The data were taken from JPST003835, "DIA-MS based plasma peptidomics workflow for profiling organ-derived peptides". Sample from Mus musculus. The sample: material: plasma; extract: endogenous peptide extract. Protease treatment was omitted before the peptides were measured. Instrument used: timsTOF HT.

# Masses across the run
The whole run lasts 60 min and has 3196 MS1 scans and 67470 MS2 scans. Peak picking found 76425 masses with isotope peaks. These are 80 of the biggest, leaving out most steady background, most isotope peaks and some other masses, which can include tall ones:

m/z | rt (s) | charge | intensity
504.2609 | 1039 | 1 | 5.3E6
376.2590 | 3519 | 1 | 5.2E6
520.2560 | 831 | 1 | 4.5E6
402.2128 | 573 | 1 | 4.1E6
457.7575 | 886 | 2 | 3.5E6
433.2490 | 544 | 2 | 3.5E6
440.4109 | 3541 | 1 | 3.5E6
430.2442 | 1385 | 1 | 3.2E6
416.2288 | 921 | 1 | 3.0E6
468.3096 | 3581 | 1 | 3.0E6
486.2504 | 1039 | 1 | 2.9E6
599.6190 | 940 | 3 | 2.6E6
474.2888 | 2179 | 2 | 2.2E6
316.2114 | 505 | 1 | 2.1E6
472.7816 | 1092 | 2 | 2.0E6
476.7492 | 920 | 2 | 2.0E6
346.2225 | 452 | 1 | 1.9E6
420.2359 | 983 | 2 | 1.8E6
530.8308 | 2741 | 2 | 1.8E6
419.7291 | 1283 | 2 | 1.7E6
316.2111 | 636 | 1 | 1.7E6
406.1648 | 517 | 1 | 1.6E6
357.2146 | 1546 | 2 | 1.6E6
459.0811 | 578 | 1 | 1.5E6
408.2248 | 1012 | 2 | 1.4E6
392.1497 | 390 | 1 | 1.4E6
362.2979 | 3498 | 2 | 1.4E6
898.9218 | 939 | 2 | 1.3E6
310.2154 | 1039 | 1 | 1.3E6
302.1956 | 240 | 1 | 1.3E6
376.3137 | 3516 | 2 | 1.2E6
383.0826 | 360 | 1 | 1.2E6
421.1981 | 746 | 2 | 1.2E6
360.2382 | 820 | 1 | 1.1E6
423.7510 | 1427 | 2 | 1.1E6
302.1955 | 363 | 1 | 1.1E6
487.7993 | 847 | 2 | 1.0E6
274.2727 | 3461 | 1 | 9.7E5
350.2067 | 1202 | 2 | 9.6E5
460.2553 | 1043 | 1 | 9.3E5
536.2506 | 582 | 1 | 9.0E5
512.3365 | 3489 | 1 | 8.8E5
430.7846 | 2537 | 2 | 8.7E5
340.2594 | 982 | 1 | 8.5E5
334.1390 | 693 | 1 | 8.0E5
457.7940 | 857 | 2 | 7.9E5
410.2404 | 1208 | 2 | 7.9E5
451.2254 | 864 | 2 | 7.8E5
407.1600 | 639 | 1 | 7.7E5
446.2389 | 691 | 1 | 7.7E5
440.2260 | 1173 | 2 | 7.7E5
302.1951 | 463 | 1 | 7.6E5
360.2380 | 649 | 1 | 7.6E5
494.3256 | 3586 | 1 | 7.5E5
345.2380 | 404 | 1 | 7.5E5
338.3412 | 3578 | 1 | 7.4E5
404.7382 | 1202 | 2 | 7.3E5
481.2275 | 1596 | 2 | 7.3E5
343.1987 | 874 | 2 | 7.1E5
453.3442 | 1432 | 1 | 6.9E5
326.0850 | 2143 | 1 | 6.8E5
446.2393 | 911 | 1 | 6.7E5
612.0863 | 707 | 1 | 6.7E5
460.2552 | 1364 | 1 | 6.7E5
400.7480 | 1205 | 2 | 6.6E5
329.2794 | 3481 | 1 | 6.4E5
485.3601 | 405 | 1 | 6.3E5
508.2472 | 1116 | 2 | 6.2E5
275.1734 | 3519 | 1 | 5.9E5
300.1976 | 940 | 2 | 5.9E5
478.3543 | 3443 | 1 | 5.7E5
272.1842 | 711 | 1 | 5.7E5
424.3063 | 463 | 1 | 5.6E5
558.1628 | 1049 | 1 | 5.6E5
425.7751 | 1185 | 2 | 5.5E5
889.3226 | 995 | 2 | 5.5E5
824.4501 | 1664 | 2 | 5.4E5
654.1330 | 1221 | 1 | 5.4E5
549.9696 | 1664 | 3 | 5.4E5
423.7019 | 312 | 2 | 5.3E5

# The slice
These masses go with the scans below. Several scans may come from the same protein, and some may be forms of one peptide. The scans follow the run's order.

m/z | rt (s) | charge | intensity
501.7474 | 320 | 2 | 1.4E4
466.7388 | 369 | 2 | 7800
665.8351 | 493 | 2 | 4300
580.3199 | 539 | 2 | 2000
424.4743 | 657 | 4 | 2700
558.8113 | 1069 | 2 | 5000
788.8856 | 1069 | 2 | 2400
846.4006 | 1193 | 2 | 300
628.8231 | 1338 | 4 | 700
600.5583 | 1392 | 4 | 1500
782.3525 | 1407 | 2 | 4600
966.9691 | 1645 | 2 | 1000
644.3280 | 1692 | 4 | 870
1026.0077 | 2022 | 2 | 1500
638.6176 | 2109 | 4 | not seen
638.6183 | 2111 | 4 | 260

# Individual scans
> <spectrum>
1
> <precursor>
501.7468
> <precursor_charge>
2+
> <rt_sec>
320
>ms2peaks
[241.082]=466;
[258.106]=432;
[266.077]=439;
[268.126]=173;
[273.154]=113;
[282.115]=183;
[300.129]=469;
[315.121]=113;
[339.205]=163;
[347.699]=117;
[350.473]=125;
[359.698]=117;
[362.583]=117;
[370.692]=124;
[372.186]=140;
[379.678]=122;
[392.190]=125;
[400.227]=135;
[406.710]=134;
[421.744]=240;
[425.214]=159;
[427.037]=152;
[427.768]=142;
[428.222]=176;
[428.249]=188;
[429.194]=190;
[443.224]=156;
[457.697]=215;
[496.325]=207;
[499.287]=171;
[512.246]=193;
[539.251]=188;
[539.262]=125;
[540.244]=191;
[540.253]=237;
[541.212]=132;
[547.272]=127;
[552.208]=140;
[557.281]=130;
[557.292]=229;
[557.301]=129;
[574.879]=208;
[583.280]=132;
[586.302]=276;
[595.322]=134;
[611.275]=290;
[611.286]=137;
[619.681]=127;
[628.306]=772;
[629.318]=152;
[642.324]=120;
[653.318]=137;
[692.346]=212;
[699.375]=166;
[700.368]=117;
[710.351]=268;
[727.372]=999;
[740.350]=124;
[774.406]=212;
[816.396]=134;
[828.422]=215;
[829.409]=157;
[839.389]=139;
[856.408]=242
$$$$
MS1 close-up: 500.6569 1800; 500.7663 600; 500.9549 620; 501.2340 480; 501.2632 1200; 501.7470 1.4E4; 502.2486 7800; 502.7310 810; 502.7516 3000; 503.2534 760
Ion assignments: 774.406 y7 | 300.129 b3 +NNA | 428.222 b4 +K | 628.306 b6 +EA | 727.372 b7 +V | 856.408 b8 +E | 258.106 y2-H2O | 429.194 y4-NH3 | 282.115 b3-H2O | 539.262 b5-H2O | 540.244 b5-NH3 | 611.275 b6-NH3 | 710.351 b7-NH3 | 839.389 b8-NH3 | 400.227 a4 | 699.375 a7 | 828.422 a8 | 428.249 internal KEAV | 443.224 internal NAKE
Likeliest peptide: NNAKEAVEQ
Reliability: almost certain, 98%
From: Apolipoprotein A-IV (Apoa4, P06728)

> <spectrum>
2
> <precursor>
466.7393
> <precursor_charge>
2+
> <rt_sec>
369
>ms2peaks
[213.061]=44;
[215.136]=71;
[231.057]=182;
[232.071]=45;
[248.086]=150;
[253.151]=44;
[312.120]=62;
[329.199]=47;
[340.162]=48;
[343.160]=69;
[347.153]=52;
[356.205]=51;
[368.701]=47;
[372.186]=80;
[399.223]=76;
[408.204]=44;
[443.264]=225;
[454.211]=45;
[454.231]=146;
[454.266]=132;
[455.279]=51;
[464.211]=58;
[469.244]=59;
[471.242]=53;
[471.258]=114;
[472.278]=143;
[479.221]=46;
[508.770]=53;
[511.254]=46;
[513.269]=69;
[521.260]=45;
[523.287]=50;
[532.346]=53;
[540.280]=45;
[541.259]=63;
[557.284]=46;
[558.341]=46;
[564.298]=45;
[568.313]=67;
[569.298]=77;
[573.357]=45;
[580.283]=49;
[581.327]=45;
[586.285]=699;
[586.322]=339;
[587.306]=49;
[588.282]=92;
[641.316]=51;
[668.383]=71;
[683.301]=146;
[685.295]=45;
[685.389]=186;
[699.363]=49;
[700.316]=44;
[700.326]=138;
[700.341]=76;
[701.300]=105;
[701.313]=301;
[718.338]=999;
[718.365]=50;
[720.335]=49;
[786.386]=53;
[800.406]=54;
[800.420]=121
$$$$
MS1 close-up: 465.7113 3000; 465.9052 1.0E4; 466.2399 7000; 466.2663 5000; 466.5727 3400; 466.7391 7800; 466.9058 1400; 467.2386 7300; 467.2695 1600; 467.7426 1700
Ion assignments: 248.086 y2 +DN | 347.153 y3 +V | 718.338 y6 +KEN | 215.136 b2 +TI | 472.278 b4 +KE | 586.322 b5 +N | 685.389 b6 +V | 800.420 b7 +D | 231.057 y2-NH3 | 700.326 y6-H2O | 701.313 y6-NH3 | 454.266 b4-H2O | 568.313 b5-H2O | 569.298 b5-NH3 | 343.160 internal ENV | 372.186 internal KEN | 471.258 internal KENV
Likeliest peptide: TIKENVDN
Reliability: highly likely, 90%
From: Apolipoprotein A-IV (Apoa4, P06728)

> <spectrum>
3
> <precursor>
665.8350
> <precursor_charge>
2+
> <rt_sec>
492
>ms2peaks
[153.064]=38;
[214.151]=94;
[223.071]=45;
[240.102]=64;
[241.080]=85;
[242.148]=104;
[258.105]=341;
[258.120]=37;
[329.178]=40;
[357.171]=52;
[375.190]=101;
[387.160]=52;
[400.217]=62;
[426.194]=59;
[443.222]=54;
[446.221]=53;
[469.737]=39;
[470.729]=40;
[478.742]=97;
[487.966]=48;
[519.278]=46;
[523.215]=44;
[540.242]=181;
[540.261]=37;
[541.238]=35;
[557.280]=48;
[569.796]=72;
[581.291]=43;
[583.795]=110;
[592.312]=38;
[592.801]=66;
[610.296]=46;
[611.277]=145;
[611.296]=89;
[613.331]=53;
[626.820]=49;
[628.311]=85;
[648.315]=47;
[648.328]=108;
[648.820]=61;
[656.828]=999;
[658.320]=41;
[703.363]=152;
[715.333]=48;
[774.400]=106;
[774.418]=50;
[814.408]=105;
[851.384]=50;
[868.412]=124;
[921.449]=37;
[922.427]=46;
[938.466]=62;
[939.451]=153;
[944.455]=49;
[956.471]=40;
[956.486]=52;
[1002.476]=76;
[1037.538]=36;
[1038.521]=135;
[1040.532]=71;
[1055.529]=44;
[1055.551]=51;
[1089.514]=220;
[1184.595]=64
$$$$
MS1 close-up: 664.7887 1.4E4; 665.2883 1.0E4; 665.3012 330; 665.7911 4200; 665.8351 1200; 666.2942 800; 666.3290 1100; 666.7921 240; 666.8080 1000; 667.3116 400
Relative to scan 1, this peptide measures about 328.18 Da heavier. Recurring here: scan 1's y7. Shifted by that mass: that scan's b3 to 628.311 (b6 here), b6 to 956.486 (b9 here), b7 to 1055.551 (b10 here), b8 to 1184.595 (b11 here).
Ion assignments: 375.190 y3 +VEQ | 446.221 y4 +A | 703.363 y6 +KE | 774.400 y7 +A | 1002.476 y9 +NN | 1089.514 y10 +S | 242.148 b2 +QL | 329.178 b3 +S | 443.222 b4 +N | 628.311 b6 +NA | 956.486 b9 +KEA | 478.742 b9 2+ | 1055.551 b10 +V | 1184.595 b11 +E | 592.801 b11 2+ | 258.105 y2-H2O | 357.171 y3-H2O | 426.194 b4-NH3 | 540.242 b5-NH3 | 610.296 b6-H2O | 611.277 b6-NH3 | 868.412 b8-NH3 | 938.466 b9-H2O | 939.451 b9-NH3 | 469.737 b9-H2O 2+ | 1037.538 b10-H2O | 1038.521 b10-NH3 | 519.278 b10-H2O 2+ | 583.795 b11-H2O 2+ | 214.151 a2 | 656.828 precursor-H2O 2+ | 387.160 internal SNNA | 400.217 internal AKEA
Likeliest peptide: QLSNNAKEAVEQ
Reliability: almost certain, 99%
From: Apolipoprotein A-IV (Apoa4, P06728)

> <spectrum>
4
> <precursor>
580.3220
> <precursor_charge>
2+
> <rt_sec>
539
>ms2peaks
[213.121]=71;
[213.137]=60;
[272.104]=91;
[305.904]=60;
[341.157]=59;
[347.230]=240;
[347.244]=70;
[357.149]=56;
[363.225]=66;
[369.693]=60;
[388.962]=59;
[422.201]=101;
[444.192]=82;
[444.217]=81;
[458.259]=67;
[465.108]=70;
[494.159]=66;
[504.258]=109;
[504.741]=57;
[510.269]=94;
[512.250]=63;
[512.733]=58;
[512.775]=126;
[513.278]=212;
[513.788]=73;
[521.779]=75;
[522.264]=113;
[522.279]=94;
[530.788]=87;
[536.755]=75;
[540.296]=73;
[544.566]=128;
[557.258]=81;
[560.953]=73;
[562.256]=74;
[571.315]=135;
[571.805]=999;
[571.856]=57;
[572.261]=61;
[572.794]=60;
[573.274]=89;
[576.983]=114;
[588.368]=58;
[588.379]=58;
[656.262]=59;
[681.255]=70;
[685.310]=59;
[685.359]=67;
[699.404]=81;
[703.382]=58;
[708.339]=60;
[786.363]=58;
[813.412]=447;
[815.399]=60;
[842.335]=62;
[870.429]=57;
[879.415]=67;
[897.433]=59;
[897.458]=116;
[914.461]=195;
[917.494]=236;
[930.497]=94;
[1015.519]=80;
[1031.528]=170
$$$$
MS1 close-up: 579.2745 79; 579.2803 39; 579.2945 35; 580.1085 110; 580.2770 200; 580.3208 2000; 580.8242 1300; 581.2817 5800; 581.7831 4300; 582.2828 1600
Ion assignments: 347.230 y3 +TKV | 588.368 y5 +LQ | 917.494 y8 +AEE | 1031.528 y9 +N | 572.261 b5 | 685.359 b6 +L | 813.412 b7 +Q | 914.461 b8 +T | 521.779 b9 2+ +K | 458.259 y4-NH3 | 699.404 y6-H2O | 897.433 b8-NH3 | 512.775 b9-H2O 2+ | 571.315 precursor-H2O 2+ | 571.805 precursor-NH3 2+ | 522.279 b9 2+ 13C
Likeliest peptide: KNAEELQTKV
Reliability: almost certain, 99%
From: Apolipoprotein A-IV (Apoa4, P06728)

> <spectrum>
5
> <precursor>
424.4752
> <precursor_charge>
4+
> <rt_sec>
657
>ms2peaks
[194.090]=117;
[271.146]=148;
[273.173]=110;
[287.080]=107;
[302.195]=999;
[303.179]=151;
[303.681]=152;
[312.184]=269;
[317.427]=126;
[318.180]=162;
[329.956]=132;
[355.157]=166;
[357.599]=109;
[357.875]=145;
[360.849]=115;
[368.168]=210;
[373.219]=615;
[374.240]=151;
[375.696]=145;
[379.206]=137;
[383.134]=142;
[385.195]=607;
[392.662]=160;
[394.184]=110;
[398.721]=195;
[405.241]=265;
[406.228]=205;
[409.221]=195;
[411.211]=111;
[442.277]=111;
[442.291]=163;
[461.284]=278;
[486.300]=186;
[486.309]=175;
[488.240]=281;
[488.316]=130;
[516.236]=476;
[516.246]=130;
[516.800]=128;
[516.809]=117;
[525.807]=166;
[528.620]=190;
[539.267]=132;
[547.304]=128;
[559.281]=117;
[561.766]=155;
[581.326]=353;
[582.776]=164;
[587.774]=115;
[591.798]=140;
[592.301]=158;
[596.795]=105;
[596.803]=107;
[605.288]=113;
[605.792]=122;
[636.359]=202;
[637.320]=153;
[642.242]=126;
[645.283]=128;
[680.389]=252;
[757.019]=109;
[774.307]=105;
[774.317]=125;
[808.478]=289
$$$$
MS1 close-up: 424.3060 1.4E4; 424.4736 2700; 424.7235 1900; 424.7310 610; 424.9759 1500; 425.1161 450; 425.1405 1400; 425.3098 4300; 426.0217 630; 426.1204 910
Ion assignments: 373.219 y3 +TPR | 486.300 y4 +L | 312.184 y5 2+ +H | 680.389 y6 +G | 808.478 y7 +K | 461.284 y8 2+ +L | 525.807 y9 2+ +E | 385.195 b3 +NRN | 516.236 b4 +M | 645.283 b5 +E | 774.317 b6 +E | 605.288 b10 2+ | 303.179 y5-H2O 2+ | 516.800 y9-H2O 2+ | 581.326 y10-H2O 2+ | 368.168 b3-NH3 | 488.240 a4 | 409.221 internal GHLT | 605.792 b10 2+ 13C
Likeliest peptide: NRNMEELKGHLTPR
Reliability: almost certain, 99%
From: Apolipoprotein A-IV (Apoa4, P06728)

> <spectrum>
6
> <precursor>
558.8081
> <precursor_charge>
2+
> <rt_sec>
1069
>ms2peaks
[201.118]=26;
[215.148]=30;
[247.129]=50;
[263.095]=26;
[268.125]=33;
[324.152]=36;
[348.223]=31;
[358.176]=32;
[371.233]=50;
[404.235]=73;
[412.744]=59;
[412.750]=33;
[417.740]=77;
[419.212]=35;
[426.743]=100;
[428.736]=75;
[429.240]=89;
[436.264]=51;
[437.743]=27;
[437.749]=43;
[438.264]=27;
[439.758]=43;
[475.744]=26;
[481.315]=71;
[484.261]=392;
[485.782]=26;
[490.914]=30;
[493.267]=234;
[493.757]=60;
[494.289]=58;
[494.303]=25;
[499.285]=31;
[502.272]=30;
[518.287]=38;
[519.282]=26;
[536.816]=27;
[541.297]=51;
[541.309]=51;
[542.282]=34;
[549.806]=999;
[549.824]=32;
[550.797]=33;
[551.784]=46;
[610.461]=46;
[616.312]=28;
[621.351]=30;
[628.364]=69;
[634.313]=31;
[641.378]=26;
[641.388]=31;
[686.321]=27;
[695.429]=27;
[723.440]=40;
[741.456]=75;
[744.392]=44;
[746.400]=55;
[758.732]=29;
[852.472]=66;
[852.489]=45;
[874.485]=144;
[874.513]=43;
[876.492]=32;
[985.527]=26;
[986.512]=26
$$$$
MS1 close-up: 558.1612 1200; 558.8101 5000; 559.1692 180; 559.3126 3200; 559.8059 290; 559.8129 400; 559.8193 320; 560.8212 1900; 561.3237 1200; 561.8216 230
Ion assignments: 247.129 y2 +DL | 746.400 y6 | 874.485 y7 +K | 437.749 y7 2+ | 494.289 y8 2+ +I | 371.233 b3 +EIK | 628.364 b5 +KE | 741.456 b6 +L | 985.527 b8 +ED | 493.267 b8 2+ | 428.736 y7-H2O 2+ | 429.240 y7-NH3 2+ | 485.782 y8-NH3 2+ | 481.315 b4-H2O | 723.440 b6-H2O | 852.489 b7-H2O | 426.743 b7-H2O 2+ | 484.261 b8-H2O 2+ | 549.806 precursor-H2O 2+
Likeliest peptide: EIKKELEDL
Reliability: almost certain, 99%
From: Apolipoprotein A-IV (Apoa4, P06728)

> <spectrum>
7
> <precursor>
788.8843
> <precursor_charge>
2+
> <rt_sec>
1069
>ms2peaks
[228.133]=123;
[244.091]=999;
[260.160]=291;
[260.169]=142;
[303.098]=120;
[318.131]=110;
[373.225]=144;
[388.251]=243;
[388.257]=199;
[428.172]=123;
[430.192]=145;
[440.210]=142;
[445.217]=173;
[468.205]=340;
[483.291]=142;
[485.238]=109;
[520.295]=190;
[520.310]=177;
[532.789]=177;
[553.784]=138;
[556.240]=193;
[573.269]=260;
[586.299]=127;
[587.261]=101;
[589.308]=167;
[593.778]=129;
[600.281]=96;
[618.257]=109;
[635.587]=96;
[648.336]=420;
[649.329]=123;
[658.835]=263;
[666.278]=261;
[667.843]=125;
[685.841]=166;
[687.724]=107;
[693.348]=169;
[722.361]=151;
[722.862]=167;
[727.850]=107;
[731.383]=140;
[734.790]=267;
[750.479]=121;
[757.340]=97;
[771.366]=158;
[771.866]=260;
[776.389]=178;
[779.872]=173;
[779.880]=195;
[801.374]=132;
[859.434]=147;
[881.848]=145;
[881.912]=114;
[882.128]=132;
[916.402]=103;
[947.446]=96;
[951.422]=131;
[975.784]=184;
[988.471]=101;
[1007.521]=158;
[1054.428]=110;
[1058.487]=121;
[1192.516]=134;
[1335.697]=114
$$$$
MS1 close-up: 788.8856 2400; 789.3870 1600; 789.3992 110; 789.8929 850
Ion assignments: 260.160 y2 +LQ | 388.257 y3 +K | 648.336 y5 +EM | 776.389 y6 +Q | 553.784 y9 2+ +TQT | 731.383 y12 2+ +QIN | 244.091 b2 +DQ | 801.374 b7 | 1058.487 b9 +QE | 859.434 y7-H2O | 988.471 y8-NH3 | 658.835 y11-NH3 2+ | 722.361 y12-H2O 2+ | 722.862 y12-NH3 2+ | 779.880 precursor-H2O 2+ | 373.225 internal MKL
Likeliest peptide: DQINTQTQEMKLQ
Reliability: almost certain, 99%
From: Apolipoprotein A-IV (Apoa4, P06728)

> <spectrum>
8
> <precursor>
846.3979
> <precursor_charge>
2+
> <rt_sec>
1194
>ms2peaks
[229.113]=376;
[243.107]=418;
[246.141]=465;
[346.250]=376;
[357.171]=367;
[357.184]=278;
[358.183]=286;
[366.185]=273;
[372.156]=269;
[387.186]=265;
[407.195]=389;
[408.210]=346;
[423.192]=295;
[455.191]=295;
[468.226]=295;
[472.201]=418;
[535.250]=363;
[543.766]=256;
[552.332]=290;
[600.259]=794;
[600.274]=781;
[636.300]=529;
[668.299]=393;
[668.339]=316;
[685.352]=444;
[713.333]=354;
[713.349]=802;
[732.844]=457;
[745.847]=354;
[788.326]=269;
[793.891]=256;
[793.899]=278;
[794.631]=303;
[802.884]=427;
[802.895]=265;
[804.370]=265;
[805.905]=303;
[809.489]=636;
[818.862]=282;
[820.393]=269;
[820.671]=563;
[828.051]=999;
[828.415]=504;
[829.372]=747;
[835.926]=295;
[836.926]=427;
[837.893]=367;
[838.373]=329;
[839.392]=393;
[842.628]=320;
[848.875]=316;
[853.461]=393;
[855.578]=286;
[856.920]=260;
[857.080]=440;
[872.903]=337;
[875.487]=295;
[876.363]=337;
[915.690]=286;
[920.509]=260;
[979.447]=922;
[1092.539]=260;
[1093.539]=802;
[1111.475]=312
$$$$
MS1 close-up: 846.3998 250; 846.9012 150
Ion assignments: 407.195 y3 +EMK | 535.250 y4 +Q | 636.300 y5 +T | 979.447 y8 +NTQ | 1092.539 y9 +I | 357.171 b3 +DLQ | 472.201 b4 +D | 600.259 b5 +Q | 713.349 b6 +I | 685.352 a6 | 837.893 precursor-NH3 2+
Likeliest peptide: DLQDQINTQTQEMK
Reliability: almost certain, 99%
From: Apolipoprotein A-IV (Apoa4, P06728)

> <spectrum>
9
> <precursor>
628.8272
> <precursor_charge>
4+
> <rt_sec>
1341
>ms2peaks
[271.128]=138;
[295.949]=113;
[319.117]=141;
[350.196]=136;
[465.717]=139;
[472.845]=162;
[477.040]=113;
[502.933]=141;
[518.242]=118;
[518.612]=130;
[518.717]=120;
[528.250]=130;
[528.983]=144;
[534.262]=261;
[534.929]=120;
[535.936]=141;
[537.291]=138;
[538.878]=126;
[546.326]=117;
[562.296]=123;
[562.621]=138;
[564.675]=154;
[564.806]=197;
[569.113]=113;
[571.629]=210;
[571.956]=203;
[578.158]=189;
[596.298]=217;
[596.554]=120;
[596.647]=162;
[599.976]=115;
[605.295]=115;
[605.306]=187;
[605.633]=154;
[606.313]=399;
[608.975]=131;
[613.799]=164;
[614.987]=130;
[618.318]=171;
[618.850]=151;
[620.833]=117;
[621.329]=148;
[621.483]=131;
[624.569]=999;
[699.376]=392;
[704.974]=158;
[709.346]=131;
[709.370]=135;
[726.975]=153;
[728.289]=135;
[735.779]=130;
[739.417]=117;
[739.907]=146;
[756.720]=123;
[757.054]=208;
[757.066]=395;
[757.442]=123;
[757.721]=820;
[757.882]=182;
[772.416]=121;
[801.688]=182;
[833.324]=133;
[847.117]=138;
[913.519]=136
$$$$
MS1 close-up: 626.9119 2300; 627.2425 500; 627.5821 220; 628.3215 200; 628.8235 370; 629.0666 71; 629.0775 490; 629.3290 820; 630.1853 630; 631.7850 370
Ion assignments: 699.376 y6 | 350.196 y6 2+ | 913.519 y8 +LT | 739.417 y13 2+ | 757.054 y19 3+ | 518.242 b8 2+ | 571.629 b14 3+ | 605.306 b15 3+ +T | 624.569 precursor-NH3 4+
Likeliest peptide: DKFNRNMEELKGHLTPRANEL
Reliability: highly likely, 90%
From: Apolipoprotein A-IV (Apoa4, P06728)

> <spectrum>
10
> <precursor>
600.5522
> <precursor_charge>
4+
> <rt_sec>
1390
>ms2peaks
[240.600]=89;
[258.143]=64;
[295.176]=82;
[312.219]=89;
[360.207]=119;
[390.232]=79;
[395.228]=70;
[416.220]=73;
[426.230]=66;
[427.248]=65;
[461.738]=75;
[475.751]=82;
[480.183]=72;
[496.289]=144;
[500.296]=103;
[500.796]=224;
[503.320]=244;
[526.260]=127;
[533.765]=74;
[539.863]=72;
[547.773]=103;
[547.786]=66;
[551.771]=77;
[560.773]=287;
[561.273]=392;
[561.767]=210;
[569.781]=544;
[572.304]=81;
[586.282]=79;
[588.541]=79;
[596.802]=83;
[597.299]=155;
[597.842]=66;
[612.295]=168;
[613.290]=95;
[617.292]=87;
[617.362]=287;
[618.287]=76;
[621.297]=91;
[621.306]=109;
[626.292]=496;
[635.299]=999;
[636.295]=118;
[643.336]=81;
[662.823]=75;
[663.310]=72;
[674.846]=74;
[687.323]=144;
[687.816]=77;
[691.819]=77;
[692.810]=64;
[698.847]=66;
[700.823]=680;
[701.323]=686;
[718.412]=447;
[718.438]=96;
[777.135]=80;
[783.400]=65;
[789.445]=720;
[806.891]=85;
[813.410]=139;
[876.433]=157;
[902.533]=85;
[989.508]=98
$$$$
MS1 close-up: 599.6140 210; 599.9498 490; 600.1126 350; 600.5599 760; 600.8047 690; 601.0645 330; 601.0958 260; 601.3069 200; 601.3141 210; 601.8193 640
Ion assignments: 390.232 y3 +KDK | 503.320 y4 +L | 617.362 y5 +N | 718.412 y6 +T | 789.445 y7 +A | 395.228 y7 2+ | 902.533 y8 +L | 500.296 y9 2+ +P | 674.846 y12 2+ +SMM | 258.143 b2 +KE | 586.282 b5 +NVD | 813.410 b7 +NL | 526.260 b9 2+ +HT | 569.781 b10 2+ +S | 635.299 b11 2+ +M | 700.823 b12 2+ +M | 561.273 b15 3+ +PLA | 560.773 b10-H2O 2+ | 626.292 b11-H2O 2+ | 691.819 b12-H2O 2+ | 701.323 b12 2+ 13C
Likeliest peptide: KENVDNLHTSMMPLATNLKDK
Reliability: highly likely, 90%
From: Apolipoprotein A-IV (Apoa4, P06728)

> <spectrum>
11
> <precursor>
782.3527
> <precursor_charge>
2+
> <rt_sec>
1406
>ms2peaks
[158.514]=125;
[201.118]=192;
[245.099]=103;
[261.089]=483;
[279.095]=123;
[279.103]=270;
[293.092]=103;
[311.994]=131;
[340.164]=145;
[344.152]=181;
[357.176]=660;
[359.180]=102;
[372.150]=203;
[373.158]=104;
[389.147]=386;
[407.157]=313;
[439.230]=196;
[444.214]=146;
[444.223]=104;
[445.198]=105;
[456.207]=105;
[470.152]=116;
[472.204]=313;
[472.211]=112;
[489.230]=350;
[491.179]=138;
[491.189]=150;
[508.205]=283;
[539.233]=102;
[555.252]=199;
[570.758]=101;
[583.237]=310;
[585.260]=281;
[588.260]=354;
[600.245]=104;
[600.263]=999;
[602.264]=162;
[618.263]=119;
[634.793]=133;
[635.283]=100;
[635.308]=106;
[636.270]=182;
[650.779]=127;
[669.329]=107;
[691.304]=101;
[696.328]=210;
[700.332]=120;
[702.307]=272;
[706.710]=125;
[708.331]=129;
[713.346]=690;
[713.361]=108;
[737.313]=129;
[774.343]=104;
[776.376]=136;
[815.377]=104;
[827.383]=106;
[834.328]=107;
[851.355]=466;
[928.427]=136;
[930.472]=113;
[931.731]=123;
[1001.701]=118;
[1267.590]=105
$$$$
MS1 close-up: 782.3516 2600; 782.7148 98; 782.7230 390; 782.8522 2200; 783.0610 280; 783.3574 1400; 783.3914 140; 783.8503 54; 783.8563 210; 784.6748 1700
Relative to scan 8, the neutral mass is about 128.09 Da lighter. Shared peaks include scan 8's b3, b4, b5 and b6. Moved by the same mass: scan 8's y3 to 279.103 (y2 here), y4 to 407.157 (y3 here), y5 to 508.205 (y4 here), y8 to 851.355 (y7 here).
Ion assignments: 279.103 y2 +EM | 407.157 y3 +Q | 508.205 y4 +T | 636.270 y5 +Q | 737.313 y6 +T | 851.355 y7 +N | 357.176 b3 +DLQ | 472.204 b4 +D | 600.263 b5 +Q | 713.346 b6 +I | 827.383 b7 +N | 928.427 b8 +T | 261.089 y2-H2O | 389.147 y3-H2O | 491.179 y4-NH3 | 618.263 y5-H2O | 834.328 y7-NH3 | 583.237 b5-NH3 | 696.328 b6-NH3 | 1267.590 b11-H2O | 372.150 internal QDQ
Likeliest peptide: DLQDQINTQTQEM
Reliability: almost certain, 99%
From: Apolipoprotein A-IV (Apoa4, P06728)

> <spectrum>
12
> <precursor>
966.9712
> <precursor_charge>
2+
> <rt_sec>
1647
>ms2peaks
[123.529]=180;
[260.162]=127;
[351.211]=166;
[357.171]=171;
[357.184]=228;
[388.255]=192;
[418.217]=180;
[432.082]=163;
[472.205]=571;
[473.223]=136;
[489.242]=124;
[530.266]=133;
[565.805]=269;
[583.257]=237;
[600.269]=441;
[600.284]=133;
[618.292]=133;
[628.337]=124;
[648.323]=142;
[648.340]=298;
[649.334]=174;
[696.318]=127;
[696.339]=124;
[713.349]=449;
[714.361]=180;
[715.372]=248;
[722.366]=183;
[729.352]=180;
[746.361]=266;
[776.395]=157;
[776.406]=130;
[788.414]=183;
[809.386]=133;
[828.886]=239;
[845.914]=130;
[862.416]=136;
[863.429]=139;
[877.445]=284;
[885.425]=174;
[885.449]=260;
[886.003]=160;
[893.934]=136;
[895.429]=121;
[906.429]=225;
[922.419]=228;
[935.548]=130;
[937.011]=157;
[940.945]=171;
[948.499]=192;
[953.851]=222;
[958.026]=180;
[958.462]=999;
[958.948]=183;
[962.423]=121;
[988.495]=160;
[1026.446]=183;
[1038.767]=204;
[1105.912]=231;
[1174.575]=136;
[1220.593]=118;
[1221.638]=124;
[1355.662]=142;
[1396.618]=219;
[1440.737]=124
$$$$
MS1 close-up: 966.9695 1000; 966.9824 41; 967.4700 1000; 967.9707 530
Compared with scan 8, the neutral mass is about 241.15 Da heavier. Shared peaks include scan 8's b3, b4, b5 and b6. Moved by the same mass: scan 8's y3 to 648.340 (y5 here), y4 to 776.395 (y6 here), y5 to 877.445 (y7 here), y8 to 1220.593 (y10 here).
Ion assignments: 260.162 y2 +LQ | 388.255 y3 +K | 648.340 y5 +EM | 776.395 y6 +Q | 877.445 y7 +T | 1220.593 y10 +NTQ | 357.171 b3 +DLQ | 472.205 b4 +D | 600.269 b5 +Q | 713.349 b6 +I | 893.934 b15 2+ | 722.366 y12-H2O 2+ | 696.318 b6-NH3 | 809.386 b7-H2O | 1396.618 b12-H2O | 828.886 b14-NH3 2+ | 885.425 b15-NH3 2+ | 958.462 precursor-NH3 2+
Likeliest peptide: DLQDQINTQTQEMKLQ
Reliability: almost certain, 99%
From: Apolipoprotein A-IV (Apoa4, P06728)

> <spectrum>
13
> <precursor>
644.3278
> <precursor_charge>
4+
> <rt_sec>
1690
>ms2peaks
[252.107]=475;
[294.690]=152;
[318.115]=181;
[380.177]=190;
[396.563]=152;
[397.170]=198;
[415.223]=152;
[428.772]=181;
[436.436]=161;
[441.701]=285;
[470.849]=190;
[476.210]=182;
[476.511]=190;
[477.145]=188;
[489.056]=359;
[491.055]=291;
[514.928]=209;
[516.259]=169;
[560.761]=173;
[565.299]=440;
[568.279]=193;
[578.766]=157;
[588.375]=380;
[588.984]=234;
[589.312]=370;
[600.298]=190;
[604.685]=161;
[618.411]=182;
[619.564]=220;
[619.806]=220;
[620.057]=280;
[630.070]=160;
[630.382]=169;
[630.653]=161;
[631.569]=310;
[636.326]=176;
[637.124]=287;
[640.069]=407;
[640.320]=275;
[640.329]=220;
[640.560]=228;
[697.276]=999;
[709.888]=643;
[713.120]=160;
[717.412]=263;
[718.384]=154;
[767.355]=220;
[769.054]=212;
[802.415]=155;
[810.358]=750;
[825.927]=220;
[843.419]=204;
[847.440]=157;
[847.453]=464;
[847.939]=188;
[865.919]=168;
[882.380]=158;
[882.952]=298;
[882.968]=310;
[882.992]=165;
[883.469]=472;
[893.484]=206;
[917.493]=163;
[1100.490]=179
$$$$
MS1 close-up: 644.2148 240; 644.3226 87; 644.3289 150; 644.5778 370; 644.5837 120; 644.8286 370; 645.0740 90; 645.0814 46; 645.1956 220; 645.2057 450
Ion assignments: 588.375 y5 | 294.690 y5 2+ | 717.412 y6 +E | 917.493 y8 +AE | 709.888 y12 2+ | 847.453 y14 2+ +FQ | 565.299 y14 3+ | 882.968 y15 2+ +A | 588.984 y15 3+ | 252.107 b2 +NH | 697.276 b6 | 810.358 b7 +L | 578.766 b10 2+ +AFQ | 415.223 y7-NH3 2+ | 397.170 b7-NH3 2+ | 640.069 precursor-NH3 4+ | 640.320 precursor-NH3 4+ 13C | 883.469 y15 2+ 13C
Likeliest peptide: NHQMEGLAFQMKKNAEELQTKV
Reliability: highly likely, 90%
From: Apolipoprotein A-IV (Apoa4, P06728)

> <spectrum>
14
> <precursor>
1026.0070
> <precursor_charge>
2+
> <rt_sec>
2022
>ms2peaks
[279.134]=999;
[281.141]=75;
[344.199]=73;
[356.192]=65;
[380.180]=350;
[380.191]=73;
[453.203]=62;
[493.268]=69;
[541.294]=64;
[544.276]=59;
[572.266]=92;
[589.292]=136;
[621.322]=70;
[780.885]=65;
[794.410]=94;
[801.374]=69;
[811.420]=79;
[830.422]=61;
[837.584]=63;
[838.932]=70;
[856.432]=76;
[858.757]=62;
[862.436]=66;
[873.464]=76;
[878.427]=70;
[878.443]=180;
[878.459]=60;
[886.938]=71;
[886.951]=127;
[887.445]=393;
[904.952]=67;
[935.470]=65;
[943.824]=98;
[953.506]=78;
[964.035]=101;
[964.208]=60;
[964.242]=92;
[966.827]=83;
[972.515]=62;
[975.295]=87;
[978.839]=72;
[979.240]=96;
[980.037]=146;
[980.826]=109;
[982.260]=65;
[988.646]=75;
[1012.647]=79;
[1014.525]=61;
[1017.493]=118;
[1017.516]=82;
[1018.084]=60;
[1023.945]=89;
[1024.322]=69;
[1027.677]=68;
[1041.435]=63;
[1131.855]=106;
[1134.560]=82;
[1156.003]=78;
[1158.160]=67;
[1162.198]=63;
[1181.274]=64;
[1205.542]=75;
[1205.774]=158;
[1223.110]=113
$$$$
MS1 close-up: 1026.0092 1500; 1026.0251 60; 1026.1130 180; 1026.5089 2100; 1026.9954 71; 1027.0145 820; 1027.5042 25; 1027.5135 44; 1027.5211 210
Ion assignments: 279.134 y2 +PY | 380.180 y3 +T | 493.268 y4 +L | 621.322 y5 +Q | 572.266 b5 | 801.374 b7 +QT | 886.951 b15 2+ | 935.470 b16 2+ +P | 453.203 b4-H2O | 1041.435 b9-NH3 | 878.427 b15-NH3 2+ | 544.276 a5 | 1017.493 precursor-NH3 2+ | 356.192 internal QIN
Likeliest peptide: DQINTQTQEMKLQLTPY
Reliability: highly likely, 90%
From: Apolipoprotein A-IV (Apoa4, P06728)

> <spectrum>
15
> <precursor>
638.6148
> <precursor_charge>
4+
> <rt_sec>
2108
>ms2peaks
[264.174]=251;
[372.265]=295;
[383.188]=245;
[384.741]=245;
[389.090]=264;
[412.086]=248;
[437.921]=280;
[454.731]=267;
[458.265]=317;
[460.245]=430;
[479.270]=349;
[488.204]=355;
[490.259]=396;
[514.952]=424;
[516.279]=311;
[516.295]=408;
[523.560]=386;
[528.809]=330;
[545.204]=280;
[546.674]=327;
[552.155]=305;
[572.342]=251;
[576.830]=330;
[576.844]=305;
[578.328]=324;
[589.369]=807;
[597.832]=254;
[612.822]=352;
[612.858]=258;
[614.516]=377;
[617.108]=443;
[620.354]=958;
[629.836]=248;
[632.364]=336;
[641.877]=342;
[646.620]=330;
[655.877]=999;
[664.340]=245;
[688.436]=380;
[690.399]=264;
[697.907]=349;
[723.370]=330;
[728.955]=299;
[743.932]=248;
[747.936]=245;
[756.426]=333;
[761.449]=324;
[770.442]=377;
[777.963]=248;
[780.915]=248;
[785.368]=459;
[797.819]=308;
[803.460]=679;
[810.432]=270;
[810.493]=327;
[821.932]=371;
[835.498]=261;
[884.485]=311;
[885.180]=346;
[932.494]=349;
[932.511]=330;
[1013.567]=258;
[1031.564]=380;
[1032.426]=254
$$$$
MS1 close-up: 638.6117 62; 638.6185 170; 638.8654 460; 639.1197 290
Ion assignments: 589.369 y5 | 688.436 y6 +V | 803.460 y7 +D | 932.511 y8 +E | 1031.564 y9 +V | 516.295 y9 2+ | 770.442 y14 2+ | 756.426 b7 | 884.485 b8 +Q | 620.354 b11 2+ +KNL | 655.877 b12 2+ +A | 810.493 b15 2+ +PLV | 572.342 y5-NH3 | 1013.567 y9-H2O | 612.858 y11-NH3 2+ | 761.449 y14-H2O 2+
Likeliest peptide: SAKIDQLQKNLAPLVEDVQSKVK
Reliability: highly likely, 90%
From: Apolipoprotein A-IV (Apoa4, P06728)

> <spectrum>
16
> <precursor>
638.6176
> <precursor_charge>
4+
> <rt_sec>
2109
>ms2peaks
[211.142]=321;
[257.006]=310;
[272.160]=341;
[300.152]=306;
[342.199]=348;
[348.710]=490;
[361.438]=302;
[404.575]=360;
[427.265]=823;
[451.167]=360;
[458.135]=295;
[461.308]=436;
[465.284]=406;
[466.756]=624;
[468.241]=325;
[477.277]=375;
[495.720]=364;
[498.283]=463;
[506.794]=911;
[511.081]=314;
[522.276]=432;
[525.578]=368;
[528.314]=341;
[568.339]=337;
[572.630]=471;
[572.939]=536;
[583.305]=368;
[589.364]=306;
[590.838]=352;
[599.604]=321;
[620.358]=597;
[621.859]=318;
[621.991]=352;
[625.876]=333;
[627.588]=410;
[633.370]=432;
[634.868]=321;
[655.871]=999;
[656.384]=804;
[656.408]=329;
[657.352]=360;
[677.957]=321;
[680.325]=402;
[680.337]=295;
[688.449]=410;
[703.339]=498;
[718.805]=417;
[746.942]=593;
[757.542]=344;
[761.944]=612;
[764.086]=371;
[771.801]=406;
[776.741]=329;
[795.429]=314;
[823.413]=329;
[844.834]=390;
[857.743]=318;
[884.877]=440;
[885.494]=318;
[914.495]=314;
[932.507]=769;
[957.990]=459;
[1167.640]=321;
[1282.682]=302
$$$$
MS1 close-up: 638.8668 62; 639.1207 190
The same precursor as scan 15 and at about the same time. Recurring here: scan 15's b11 2+, b12 2+, y5 and y8.
Ion assignments: 461.308 y4 | 589.364 y5 +Q | 932.507 y8 +EDV | 466.756 y8 2+ | 506.794 b9 2+ | 620.358 b11 2+ +NL | 655.871 b12 2+ +A | 914.495 y8-H2O | 498.283 b9-NH3 2+ | 427.265 internal KNLA
Likeliest peptide: SAKIDQLQKNLAPLVEDVQSKVK
Reliability: highly likely, 90%
From: Apolipoprotein A-IV (Apoa4, P06728)

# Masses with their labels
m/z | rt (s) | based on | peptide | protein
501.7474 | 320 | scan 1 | NNAKEAVEQ | Apoa4
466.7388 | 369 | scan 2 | TIKENVDN | Apoa4
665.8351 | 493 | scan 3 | QLSNNAKEAVEQ | Apoa4
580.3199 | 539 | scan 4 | KNAEELQTKV | Apoa4
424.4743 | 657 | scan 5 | NRNMEELKGHLTPR | Apoa4
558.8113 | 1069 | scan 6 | EIKKELEDL | Apoa4
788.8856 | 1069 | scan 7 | DQINTQTQEMKLQ | Apoa4
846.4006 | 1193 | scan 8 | DLQDQINTQTQEMK | Apoa4
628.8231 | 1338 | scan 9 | DKFNRNMEELKGHLTPRANEL | Apoa4
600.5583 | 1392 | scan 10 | KENVDNLHTSMMPLATNLKDK | Apoa4
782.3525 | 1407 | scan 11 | DLQDQINTQTQEM | Apoa4
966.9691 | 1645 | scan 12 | DLQDQINTQTQEMKLQ | Apoa4
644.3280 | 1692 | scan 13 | NHQMEGLAFQMKKNAEELQTKV | Apoa4
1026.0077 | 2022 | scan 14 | DQINTQTQEMKLQLTPY | Apoa4
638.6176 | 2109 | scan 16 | SAKIDQLQKNLAPLVEDVQSKVK | Apoa4
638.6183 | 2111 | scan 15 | SAKIDQLQKNLAPLVEDVQSKVK | Apoa4

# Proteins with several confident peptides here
- Scans 1, 2, 3, 4, 5, 6, 7, 8, 9, 10, 11, 12, 13, 14, 15 and 16: 15 peptides of Apolipoprotein A-IV (Apoa4, P06728). These scans cover residues 37-48, 101-109, 141-160, 167-208 and 235-279 of its 395 residues.